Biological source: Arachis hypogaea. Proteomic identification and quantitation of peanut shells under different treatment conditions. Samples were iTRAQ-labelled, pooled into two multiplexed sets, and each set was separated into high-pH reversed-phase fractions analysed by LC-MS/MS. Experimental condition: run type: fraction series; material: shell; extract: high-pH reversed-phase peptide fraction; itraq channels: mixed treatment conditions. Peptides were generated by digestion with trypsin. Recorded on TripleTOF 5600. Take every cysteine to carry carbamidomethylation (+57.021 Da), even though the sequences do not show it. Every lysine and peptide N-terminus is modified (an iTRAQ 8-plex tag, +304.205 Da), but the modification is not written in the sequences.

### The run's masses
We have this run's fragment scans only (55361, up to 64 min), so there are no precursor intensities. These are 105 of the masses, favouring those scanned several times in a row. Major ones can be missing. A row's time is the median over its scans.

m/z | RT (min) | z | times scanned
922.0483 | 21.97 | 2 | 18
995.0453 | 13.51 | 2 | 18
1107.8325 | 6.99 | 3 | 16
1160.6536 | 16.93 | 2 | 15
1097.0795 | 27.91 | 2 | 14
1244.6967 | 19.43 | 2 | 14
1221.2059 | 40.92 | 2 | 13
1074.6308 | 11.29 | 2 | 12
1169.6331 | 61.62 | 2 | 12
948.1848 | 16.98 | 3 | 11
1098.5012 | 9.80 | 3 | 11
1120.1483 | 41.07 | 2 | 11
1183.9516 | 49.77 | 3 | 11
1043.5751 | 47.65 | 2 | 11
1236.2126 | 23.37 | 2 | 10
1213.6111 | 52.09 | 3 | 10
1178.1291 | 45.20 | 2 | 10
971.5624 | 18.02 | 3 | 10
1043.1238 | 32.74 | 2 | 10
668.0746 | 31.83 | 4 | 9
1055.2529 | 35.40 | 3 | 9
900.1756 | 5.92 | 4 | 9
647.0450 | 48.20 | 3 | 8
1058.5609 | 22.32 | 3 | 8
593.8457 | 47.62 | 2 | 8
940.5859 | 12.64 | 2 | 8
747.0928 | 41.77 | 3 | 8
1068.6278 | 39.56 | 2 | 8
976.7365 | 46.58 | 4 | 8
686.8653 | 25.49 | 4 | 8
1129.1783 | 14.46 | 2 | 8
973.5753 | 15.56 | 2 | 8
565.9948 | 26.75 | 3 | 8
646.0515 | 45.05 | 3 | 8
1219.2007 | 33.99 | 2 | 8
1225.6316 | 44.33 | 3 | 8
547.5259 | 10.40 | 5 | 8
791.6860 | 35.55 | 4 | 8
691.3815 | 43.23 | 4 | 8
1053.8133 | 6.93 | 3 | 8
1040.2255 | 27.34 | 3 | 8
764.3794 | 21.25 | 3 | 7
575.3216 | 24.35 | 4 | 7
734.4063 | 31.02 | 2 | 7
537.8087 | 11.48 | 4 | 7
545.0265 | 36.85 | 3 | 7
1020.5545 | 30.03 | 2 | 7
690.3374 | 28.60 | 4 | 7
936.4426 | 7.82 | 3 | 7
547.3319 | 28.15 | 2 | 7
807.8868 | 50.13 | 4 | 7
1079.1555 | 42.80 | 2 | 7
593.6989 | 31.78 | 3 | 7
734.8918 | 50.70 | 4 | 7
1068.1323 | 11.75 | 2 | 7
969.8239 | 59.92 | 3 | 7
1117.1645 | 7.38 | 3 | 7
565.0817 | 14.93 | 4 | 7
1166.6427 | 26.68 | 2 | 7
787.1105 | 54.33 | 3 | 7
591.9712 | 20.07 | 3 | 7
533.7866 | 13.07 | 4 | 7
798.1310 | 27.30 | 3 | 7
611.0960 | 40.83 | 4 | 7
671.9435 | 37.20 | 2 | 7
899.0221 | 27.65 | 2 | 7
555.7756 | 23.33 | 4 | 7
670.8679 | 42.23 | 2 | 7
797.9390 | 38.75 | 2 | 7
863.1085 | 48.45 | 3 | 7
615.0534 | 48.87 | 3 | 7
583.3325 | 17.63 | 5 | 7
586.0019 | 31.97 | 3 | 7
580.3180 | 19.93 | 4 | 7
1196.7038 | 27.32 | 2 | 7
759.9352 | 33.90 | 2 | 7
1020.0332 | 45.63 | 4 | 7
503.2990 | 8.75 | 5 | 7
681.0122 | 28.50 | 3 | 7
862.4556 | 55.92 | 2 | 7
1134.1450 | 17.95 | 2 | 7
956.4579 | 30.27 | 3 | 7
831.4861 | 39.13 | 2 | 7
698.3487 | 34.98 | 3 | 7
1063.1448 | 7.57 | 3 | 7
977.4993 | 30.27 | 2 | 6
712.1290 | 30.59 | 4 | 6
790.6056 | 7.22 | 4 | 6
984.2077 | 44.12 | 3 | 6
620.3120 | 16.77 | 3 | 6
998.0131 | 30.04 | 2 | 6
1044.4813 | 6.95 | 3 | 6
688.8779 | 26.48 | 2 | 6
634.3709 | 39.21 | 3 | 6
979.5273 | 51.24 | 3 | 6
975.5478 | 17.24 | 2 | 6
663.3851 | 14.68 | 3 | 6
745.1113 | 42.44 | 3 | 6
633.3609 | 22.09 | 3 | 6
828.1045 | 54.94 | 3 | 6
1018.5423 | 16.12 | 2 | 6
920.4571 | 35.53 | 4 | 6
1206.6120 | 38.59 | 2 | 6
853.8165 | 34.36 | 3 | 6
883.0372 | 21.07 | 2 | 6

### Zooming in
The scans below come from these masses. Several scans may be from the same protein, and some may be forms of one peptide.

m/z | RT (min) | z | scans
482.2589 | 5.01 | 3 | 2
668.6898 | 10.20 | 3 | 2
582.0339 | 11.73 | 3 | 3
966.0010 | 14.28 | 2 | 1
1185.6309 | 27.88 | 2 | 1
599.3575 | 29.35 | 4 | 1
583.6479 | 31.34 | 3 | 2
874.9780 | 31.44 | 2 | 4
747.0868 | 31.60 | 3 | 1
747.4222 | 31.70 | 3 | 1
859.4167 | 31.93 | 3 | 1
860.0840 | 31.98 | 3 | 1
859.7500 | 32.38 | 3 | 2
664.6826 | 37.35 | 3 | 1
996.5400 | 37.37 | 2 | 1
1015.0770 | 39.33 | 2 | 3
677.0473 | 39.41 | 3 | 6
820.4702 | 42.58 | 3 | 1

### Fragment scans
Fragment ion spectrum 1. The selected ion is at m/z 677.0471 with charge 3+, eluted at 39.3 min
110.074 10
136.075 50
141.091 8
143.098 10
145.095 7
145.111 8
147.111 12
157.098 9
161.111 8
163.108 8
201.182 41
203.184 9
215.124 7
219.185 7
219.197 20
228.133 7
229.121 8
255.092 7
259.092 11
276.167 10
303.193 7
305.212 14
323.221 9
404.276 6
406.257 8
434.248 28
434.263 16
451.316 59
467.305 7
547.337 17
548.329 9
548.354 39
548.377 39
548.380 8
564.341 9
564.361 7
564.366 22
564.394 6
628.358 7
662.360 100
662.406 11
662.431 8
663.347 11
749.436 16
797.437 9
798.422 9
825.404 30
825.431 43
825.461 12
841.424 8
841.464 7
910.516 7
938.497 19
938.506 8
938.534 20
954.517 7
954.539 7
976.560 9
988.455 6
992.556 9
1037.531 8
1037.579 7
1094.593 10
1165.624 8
Annotated peaks: no ion series assigned
Hits: unidentified

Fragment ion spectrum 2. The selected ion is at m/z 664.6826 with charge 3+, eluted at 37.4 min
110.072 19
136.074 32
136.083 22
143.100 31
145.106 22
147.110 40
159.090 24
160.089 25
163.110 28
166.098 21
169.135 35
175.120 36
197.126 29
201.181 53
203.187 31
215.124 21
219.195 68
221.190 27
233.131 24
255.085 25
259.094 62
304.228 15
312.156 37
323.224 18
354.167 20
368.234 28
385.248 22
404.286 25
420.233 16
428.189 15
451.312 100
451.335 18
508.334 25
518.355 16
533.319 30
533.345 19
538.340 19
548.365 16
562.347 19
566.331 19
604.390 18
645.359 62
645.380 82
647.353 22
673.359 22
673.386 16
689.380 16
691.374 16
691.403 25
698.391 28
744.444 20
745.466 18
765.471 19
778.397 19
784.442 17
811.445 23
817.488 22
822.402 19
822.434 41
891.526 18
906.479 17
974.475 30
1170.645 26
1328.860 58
Annotated peaks:
y(5) 645.380
b(5) 822.434
y(1) 175.120
immonium Y 136.074
b(2) 533.319
y(8) 974.475
y(3)-NH3 368.234
b(4) 691.403
y(6) 744.444
a(3) 562.347
b(4)-H2O 673.386
Hits:
* LDGTMPVDDVPYPLR - 99%

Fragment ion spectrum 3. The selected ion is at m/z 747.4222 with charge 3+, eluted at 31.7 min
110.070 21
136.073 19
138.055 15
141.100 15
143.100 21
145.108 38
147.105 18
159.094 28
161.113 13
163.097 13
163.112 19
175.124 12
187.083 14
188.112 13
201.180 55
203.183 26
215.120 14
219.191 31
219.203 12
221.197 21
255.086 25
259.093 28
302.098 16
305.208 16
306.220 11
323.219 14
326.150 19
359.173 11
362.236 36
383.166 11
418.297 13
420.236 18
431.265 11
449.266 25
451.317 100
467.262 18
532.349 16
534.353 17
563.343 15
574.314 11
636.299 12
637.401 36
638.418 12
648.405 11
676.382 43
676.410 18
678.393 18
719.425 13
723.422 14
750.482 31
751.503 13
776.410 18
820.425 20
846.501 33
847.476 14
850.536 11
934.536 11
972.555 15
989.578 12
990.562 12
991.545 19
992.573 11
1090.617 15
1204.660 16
Annotated peaks:
y(1) 451.317
b(4) 676.382
y(2) 637.401
b(1) 362.236
b(6) 846.501
y(3) 750.482
immonium W 159.094
b(2) 449.266
a(3) 534.353
int. DGE 302.098
b(10) 1204.660
b(8)-H2O 972.555
b(8) 990.562
Hits:
* GSLNAVSGVDGEVLWK picked at isotope +1 - 99%

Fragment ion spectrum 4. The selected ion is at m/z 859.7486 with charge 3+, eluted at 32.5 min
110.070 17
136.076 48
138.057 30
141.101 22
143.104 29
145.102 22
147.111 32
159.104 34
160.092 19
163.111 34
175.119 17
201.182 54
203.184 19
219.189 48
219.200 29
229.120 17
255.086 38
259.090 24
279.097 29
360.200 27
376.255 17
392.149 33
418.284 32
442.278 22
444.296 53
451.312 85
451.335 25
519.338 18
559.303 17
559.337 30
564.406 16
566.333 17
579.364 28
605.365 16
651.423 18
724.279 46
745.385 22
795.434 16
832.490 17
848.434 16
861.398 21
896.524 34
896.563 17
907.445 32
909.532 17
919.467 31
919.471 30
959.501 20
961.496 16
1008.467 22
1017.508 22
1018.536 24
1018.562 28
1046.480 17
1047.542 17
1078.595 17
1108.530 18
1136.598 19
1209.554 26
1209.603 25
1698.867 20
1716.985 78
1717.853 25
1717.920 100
Annotated peaks: no ion series assigned
Hits: none found

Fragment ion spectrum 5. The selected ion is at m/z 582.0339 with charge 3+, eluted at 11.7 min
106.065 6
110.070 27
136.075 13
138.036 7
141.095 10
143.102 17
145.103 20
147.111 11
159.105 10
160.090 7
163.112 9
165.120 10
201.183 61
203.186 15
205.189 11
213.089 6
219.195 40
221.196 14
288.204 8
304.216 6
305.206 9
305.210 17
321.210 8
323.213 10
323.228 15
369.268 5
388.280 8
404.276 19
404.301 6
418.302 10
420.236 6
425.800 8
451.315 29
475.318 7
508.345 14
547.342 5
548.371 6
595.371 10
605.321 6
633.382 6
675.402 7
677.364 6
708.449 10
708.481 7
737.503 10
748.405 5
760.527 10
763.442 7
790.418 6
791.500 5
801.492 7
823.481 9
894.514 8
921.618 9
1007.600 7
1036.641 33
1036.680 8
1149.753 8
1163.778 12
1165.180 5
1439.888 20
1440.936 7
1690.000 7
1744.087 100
Annotated peaks:
y(1) 451.315
cleaved tag 305.210
y(2) 508.345
y(4) 708.449
b(1) 737.503
y(3) 595.371
b(3) 921.618
y(5) 823.481
b(2)^2+ 425.800
y(6) 894.514
b(4) 1036.680
b(5) 1149.753
y(7) 1007.600
Hits:
* KLADLSGK - 99%

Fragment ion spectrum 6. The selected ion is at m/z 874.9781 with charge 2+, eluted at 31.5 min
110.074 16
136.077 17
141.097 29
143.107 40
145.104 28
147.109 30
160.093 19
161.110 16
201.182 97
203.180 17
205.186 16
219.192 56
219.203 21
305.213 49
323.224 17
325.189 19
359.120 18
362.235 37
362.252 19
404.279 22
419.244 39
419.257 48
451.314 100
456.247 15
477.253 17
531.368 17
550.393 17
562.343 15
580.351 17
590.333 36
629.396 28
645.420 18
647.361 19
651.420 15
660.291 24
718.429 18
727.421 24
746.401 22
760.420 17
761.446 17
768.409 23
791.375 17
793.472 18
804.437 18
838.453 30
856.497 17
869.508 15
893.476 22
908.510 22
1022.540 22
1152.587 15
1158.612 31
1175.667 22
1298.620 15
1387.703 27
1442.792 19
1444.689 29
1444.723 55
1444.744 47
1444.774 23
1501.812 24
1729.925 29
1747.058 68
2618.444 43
Annotated peaks:
y(1) 451.314
b(1) 362.235
b(3) 590.333
y(4)-H2O 838.453
y(9) 1387.703
y(3) 727.421
b(6) 893.476
b(7) 1022.540
b(5) 746.401
b(4) 647.361
y(2) 580.351
b(9) 1298.620
a(3) 562.343
Hits:
* GPMGVFEFEK - 99%

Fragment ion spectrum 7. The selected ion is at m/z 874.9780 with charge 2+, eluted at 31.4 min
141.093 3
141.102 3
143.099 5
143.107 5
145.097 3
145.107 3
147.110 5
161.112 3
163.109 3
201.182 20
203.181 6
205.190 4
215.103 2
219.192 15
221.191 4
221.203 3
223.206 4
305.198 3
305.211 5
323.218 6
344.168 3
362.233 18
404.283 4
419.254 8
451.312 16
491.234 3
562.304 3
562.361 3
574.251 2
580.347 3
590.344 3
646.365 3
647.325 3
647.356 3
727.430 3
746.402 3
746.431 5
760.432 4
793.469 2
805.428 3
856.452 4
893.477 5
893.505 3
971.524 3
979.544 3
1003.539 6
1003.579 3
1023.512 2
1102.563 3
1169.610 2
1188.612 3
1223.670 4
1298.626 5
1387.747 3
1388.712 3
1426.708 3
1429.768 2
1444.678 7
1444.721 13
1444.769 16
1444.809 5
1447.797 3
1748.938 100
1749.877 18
The same precursor as scan 6 and at about the same time. The peaks in common include scan 6's b(1), b(4), b(6), b(9), y(1) and y(3).
Annotated peaks:
b(1) 362.233
y(1) 451.312
y(5) 1003.539
b(5) 746.431
cleaved tag 305.211
b(9) 1298.626
b(6) 893.477
y(9) 1387.747
b(4) 647.356
y(2)-H2O 562.361
y(3) 727.430
b(8) 1169.610
Hits:
* GPMGVFEFEK - 99%

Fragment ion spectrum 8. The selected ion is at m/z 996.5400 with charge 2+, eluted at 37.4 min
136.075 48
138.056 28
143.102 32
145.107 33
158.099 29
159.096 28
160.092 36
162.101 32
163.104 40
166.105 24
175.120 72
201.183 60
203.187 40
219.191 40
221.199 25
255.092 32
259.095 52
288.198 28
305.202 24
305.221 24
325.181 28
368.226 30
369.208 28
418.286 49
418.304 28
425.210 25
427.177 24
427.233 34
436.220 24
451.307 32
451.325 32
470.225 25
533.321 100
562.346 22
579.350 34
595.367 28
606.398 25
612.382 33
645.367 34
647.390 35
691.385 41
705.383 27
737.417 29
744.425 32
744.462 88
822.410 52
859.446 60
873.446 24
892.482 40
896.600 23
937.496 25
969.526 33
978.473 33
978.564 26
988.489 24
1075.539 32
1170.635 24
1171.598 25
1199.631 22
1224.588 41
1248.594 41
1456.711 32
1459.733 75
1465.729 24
The same neutral mass as scan 2, in a different charge state and at about the same time. Shared peaks include that scan's b(2), y(1) and y(5).
Annotated peaks:
b(2) 533.321
y(13) 1459.733
y(1) 175.120
y(7) 859.446
immonium Y 136.075
b(9) 1248.594
b(4) 691.385
y(5) 645.367
y(6) 744.425
y(3)-NH3 368.226
y(2) 288.198
b(1) 418.304
int. PVDD 427.177
y(10) 1170.635
a(3) 562.346
Hits:
* LDGTMPVDDVPYPLR - 99%

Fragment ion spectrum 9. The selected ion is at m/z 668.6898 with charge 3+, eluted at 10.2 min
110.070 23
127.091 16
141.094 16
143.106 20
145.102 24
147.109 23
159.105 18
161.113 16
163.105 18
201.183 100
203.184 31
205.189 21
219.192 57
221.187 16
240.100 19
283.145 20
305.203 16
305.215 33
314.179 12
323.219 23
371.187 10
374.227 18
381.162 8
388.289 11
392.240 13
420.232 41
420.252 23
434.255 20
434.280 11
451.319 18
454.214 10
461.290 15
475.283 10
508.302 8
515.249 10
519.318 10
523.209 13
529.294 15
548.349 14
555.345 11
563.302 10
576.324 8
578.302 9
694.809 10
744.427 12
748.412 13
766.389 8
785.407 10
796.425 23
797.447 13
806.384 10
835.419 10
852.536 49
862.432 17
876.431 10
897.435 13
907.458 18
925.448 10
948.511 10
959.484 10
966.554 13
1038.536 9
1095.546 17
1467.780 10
Annotated peaks:
cleaved tag 305.215
y(4) 796.425
b(1) 434.255
y(1) 451.319
b(8) 1095.546
y(6) 966.554
y(6)-H2O 948.511
b(2) 563.302
b(5)-H2O 806.384
b(6) 925.448
b(7) 1038.536
Hits:
* EESSSTIGISEEK - 90%

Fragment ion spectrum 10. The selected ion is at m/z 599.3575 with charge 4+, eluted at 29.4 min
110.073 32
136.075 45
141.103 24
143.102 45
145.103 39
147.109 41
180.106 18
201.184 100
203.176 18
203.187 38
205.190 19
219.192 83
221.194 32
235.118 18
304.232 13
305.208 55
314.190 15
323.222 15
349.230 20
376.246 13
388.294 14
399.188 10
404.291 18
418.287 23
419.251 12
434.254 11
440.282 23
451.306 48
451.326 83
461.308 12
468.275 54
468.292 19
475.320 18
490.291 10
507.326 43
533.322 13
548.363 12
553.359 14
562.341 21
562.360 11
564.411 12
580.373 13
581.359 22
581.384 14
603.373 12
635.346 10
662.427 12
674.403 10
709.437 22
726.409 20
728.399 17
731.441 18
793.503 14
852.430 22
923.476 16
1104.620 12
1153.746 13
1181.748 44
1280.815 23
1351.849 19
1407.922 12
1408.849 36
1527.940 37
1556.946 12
Annotated peaks:
b(1) 468.275
immonium Y 136.075
b(5) 1181.748
b(6) 1280.815
a(1) 440.282
b(2) 581.359
y(3) 726.409
b(7) 1351.849
a(2) 553.359
a(5) 1153.746
Hits:
* YLKPAVAGFLM(+15.99)QK - 99%

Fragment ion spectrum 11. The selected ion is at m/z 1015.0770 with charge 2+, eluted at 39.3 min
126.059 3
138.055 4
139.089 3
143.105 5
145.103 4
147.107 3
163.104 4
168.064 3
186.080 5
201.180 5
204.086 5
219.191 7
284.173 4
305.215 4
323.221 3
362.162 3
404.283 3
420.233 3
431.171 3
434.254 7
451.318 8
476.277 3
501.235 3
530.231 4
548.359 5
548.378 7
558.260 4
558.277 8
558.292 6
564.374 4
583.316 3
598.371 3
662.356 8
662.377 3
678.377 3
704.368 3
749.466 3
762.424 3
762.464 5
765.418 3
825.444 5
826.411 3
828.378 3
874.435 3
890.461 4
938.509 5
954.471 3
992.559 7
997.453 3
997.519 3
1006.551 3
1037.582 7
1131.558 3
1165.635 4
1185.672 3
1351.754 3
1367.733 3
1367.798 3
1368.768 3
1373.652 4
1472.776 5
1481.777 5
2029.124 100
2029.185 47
Annotated peaks: no ion series assigned
Hits: no peptide assigned

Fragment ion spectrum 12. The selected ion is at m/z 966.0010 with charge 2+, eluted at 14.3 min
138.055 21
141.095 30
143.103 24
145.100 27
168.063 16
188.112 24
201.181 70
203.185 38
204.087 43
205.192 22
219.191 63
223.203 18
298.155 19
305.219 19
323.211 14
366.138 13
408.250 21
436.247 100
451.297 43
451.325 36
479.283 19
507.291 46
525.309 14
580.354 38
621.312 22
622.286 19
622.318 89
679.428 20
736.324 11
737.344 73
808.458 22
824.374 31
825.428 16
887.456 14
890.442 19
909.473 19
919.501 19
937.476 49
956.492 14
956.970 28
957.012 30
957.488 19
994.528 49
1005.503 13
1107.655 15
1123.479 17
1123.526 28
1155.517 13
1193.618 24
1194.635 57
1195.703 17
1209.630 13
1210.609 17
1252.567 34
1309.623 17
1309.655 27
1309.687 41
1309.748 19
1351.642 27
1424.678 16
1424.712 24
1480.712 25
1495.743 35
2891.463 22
Annotated peaks:
b(1) 436.247
b(3) 622.318
b(4) 737.344
y(8) 1194.635
b(6) 937.476
y(6) 994.528
b(2) 507.291
y(9) 1309.687
y(2) 580.354
y(1) 451.325
y(11) 1495.743
b(9) 1252.567
b(5) 824.374
b(8) 1123.526
b(10) 1351.642
y(10) 1424.712
y(4) 808.458
a(1) 408.250
y(3) 679.428
y(5)-H2O 919.501
p-NH3^2+ 957.488
Hits:
* MAN(+0.98)DSIGEEVEK - 99%

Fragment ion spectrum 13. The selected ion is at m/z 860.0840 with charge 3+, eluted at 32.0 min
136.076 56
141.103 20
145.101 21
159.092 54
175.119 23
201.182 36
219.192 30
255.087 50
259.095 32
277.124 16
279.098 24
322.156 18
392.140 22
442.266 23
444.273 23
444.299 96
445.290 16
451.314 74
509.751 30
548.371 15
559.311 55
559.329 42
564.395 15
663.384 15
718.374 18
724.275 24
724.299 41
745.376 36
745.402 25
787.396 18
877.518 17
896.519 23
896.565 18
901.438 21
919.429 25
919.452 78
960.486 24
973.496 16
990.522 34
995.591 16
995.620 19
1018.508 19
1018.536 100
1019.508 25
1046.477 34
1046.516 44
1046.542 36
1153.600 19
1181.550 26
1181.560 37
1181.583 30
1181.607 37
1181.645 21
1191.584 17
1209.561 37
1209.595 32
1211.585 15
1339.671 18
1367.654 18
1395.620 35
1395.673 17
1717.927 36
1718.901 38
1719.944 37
Annotated peaks:
b(6) 1018.536
y(4) 444.299
b(5) 919.452
immonium Y 136.076
y(5) 559.311
immonium W 159.092
y(10) 1046.516
y(11) 1209.561
y(7) 745.376
a(6) 990.522
b(7) 1181.583
y(1) 175.119
b(1) 442.266
b(5)-H2O 901.438
a(8) 1339.671
b(4)-H2O 787.396
b(8) 1367.654
b(3) 718.374
y(11)-H2O 1191.584
y(12) 1395.673
Hits:
* HEFSNVYWYSVDADN(+0.98)GVIR picked at isotope +2 - 55%

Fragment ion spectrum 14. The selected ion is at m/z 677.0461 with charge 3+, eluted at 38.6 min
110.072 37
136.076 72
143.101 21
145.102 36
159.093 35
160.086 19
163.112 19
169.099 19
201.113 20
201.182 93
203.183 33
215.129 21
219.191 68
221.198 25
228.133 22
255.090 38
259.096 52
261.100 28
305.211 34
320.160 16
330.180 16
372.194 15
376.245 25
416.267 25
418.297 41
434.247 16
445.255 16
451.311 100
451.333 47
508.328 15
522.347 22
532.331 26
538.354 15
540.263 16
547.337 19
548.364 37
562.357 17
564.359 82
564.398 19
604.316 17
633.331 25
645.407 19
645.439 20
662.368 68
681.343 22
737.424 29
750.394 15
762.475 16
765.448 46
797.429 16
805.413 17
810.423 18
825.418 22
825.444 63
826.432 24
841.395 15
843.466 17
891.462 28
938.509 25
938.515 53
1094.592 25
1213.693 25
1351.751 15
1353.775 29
Annotated peaks:
y(1) 451.311
y(2) 564.359
immonium Y 136.076
b(3) 662.368
b(5) 938.515
y(4) 765.448
cleaved tag 305.211
b(7) 1094.592
b(4) 825.418
int. VGA 228.133
b(2) 547.337
b(1) 434.247
a(4) 797.429
b(10) 1351.751
Hits:
* ELDYLVGAVSNP(+15.99)K - 70%

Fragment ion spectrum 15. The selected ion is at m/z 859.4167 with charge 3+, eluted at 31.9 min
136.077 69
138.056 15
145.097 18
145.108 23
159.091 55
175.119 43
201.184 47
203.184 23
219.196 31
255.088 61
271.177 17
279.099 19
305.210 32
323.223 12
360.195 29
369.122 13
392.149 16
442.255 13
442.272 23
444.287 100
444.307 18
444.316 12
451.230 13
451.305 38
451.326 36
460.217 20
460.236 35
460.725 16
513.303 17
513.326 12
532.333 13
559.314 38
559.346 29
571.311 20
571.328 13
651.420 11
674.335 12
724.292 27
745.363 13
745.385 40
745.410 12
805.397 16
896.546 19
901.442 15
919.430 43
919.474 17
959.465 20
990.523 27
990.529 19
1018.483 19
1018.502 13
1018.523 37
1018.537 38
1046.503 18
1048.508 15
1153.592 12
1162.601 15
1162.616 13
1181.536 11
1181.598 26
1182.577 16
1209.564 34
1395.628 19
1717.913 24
Annotated peaks:
y(4) 444.287
immonium Y 136.077
immonium W 159.091
y(1) 175.119
y(7) 745.385
y(5) 559.314
b(6) 1018.523
b(5)^2+ 460.236
y(11) 1209.564
cleaved tag 305.210
a(6) 990.523
b(7) 1181.598
b(1) 442.272
b(2) 571.311
y(9) 959.465
y(12) 1395.628
y(10) 1046.503
b(5) 919.474
y(2)-NH3 271.177
b(4) 805.397
b(5)-H2O 901.442
b(5)-H2O^2+ 451.230
y(6) 674.335
a(7) 1153.592
Hits:
* HEFSNVYWYSVDADN(+0.98)GVIR - 99%

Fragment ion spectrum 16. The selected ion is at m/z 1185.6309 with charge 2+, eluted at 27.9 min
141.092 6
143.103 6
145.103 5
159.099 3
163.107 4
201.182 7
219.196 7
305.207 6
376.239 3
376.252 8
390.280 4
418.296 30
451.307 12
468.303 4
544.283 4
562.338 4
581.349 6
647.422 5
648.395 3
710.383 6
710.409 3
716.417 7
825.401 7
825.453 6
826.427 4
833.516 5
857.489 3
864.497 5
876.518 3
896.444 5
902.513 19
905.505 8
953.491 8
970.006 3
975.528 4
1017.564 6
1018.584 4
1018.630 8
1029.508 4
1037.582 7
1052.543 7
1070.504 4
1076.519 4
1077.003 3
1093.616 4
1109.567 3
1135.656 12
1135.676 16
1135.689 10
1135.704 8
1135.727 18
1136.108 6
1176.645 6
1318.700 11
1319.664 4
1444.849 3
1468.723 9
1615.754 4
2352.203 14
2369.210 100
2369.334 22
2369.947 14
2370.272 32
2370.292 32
Annotated peaks:
b(1) 418.296
y(4) 902.513
y(8) 1318.700
b(10) 1468.723
b(5) 953.491
b(6) 1052.543
b(2) 581.349
b(12)^2+ 896.444
b(3) 710.409
b(7) 1109.567
Hits:
* LYEDQVGLMDWHQK - 99%

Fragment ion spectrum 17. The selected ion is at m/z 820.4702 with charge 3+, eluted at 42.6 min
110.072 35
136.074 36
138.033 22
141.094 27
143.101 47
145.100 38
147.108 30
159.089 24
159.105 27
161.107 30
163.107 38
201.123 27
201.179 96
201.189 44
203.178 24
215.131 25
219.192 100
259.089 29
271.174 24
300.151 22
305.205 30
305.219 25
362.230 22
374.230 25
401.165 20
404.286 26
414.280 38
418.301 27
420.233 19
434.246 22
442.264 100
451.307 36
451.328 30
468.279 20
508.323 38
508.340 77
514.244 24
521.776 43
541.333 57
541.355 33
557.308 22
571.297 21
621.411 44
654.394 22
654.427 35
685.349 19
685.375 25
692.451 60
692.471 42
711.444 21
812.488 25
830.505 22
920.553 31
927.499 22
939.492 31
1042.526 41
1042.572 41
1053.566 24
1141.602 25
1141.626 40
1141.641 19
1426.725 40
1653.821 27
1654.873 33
Annotated peaks:
b(1) 442.264
y(2) 508.340
y(4) 692.451
b(2) 541.333
y(3) 621.411
b(7)^2+ 521.776
b(11) 1426.725
b(8) 1141.626
a(1) 414.280
y(7)-H2O^2+ 508.323
immonium H 110.072
b(3) 654.427
b(13) 1654.873
y(6) 920.553
b(10)^2+ 685.375
b(5) 812.488
b(2)^2+ 271.174
b(4) 711.444
int. DGLD 401.165
Hits:
* HVLGTN(+0.98)DVIDGLDIALGK - 95%

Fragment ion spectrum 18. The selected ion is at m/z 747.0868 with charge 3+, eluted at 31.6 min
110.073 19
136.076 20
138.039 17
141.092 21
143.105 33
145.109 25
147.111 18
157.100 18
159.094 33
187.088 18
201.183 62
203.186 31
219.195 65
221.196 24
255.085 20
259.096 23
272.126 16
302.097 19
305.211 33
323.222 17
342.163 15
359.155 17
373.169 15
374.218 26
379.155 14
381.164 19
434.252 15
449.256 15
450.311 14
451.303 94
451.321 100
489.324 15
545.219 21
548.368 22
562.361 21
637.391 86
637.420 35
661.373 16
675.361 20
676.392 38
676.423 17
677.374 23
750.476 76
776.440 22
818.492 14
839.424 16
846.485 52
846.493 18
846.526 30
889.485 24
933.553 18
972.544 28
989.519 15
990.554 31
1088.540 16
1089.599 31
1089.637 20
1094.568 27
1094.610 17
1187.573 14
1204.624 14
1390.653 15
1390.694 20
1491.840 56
Annotated peaks:
y(1) 451.321
y(2) 637.391
y(3) 750.476
b(4) 676.392
immonium W 159.094
cleaved tag 305.211
b(8) 990.554
b(8)-H2O 972.544
b(3) 562.361
b(9) 1089.637
b(12) 1390.694
int. DGE 302.097
b(6) 846.493
int. SGVD 359.155
b(10) 1204.624
Hits:
* GSLNAVSGVDGEVLWK - 99%

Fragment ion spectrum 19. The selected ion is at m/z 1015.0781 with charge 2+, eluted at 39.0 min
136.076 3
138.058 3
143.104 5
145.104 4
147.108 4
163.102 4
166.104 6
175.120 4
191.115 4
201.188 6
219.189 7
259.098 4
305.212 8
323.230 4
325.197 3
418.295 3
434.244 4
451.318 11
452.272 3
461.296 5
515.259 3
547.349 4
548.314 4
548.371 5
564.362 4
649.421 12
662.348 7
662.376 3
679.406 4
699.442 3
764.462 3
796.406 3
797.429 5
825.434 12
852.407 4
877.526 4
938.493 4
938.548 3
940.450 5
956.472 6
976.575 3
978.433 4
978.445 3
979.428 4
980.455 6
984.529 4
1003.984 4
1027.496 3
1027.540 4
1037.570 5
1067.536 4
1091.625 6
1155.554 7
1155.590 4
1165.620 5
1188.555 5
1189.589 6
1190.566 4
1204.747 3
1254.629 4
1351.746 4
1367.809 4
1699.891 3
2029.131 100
Annotated peaks:
b(4) 825.434
y(1) 451.318
cleaved tag 305.212
y(8) 1091.625
b(6) 1037.570
b(8) 1165.620
y(2) 564.362
b(10) 1351.746
b(2) 547.349
y(10) 1367.809
immonium Y 136.076
b(3) 662.376
Hits:
* ELDYLVGAVSNP(+15.99)K - 70%

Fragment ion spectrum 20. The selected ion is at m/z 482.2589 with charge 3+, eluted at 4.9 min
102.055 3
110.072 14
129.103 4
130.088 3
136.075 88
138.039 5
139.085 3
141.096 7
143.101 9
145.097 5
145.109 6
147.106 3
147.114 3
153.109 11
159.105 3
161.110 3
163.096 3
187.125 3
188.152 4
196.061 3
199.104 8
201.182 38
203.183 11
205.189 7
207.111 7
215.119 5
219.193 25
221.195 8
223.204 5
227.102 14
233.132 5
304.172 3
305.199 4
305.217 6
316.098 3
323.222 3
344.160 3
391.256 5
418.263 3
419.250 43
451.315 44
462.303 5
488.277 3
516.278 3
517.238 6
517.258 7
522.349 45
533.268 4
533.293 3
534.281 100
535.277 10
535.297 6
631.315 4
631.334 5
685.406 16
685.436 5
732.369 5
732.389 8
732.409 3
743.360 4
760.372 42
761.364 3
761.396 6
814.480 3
Annotated peaks:
b(2) 534.281
immonium Y 136.075
y(2) 522.349
y(1) 451.315
b(1) 419.250
b(4) 760.372
y(3) 685.406
int. PE 227.102
int. PE-CO 199.104
b(2)-NH3 517.258
a(1) 391.256
b(3) 631.334
b(4)-NH3 743.360
immonium E 102.055
b(2)-H2O 516.278
Hits:
* NDPEYAK - 99%

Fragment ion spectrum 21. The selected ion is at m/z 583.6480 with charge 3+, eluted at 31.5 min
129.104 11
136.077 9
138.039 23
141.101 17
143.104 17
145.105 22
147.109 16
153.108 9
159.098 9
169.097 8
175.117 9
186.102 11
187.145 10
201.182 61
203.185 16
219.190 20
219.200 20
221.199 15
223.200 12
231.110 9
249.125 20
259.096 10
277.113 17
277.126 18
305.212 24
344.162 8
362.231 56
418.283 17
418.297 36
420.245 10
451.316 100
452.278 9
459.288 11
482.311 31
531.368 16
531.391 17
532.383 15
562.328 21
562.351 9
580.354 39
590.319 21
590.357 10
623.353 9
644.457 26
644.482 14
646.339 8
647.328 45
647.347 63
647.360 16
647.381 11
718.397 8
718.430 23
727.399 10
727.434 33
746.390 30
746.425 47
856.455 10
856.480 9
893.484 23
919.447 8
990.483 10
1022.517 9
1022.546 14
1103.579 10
Same neutral mass as scan 7, at another charge and at about the same time. Shared peaks include scan 7's b(1), b(4), b(5), b(6), y(1) and y(3).
Annotated peaks:
y(1) 451.316
b(4) 647.347
b(1) 362.231
b(5) 746.425
y(2) 580.354
y(3) 727.434
cleaved tag 305.212
b(6) 893.484
b(3) 590.319
a(3) 562.328
b(2) 459.288
y(2)-H2O 562.351
y(4) 856.480
b(7) 1022.517
Hits:
* GPMGVFEFEK - 99%

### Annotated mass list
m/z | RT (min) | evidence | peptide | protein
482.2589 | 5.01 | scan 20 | NDPEYAK | Phosphoglycerate kinase (A0A444Y0J8)
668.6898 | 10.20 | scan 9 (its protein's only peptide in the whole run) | EESSSTIGISEEK | WPP domain-interacting protein (A0A444XBF6) (rests on one peptide)
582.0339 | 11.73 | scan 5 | KLADLSGK | Phosphoglycerate kinase (A0A444Y0J8)
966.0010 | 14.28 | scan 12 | MAN(+0.98)DSIGEEVEK | Phosphoglycerate kinase (A0A444Y0J8)
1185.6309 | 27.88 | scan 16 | LYEDQVGLMDWHQK | ER membrane protein complex subunit 1 (A0A445B4I2)
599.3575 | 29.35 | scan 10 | YLKPAVAGFLM(+15.99)QK | Phosphoglycerate kinase (A0A444Y0J8)
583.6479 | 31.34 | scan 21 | GPMGVFEFEK | Phosphoglycerate kinase (A0A444Y0J8)
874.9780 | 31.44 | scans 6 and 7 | GPMGVFEFEK | Phosphoglycerate kinase (A0A444Y0J8)
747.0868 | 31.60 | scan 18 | GSLNAVSGVDGEVLWK | ER membrane protein complex subunit 1 (A0A445B4I2)
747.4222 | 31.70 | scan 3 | GSLNAVSGVDGEVLWK picked at isotope +1 | ER membrane protein complex subunit 1 (A0A445B4I2)
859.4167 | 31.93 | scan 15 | HEFSNVYWYSVDADN(+0.98)GVIR | ER membrane protein complex subunit 1 (A0A445B4I2)
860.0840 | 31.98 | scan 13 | HEFSNVYWYSVDADN(+0.98)GVIR picked at isotope +2 (uncertain) | ER membrane protein complex subunit 1 (A0A445B4I2), if the peptide is right
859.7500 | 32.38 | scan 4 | unknown | -
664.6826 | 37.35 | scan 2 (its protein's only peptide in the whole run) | LDGTMPVDDVPYPLR | RRM domain-containing protein (A0A445A9D8) (rests on one peptide)
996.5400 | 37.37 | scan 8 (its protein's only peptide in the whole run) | LDGTMPVDDVPYPLR | RRM domain-containing protein (A0A445A9D8) (rests on one peptide)
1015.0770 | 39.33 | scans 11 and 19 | ELDYLVGAVSNP(+15.99)K (uncertain) | Phosphoglycerate kinase (A0A444Y0J8), if the peptide is right
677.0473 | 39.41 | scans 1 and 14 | ELDYLVGAVSNP(+15.99)K (uncertain) | Phosphoglycerate kinase (A0A444Y0J8), if the peptide is right
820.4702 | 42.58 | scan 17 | HVLGTN(+0.98)DVIDGLDIALGK | ER membrane protein complex subunit 1 (A0A445B4I2)

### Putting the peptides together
- Scans 3, 15, 16, 17 and 18: 4 peptides of ER membrane protein complex subunit 1 (Ahy_A10g048168, A0A445B4I2). These scans cover residues 22-35, 78-95, 153-168 and 623-641 of its 981 residues. Scan 13 may belong here too.
- Scans 5, 6, 7, 10, 12, 20 and 21: 5 peptides of Phosphoglycerate kinase (Ahy_B08g090732, A0A444Y0J8). These scans cover residues 94-105, 130-136, 166-178, 349-358 and 369-376 of its 428 residues. Scans 14 and 19 may belong here too.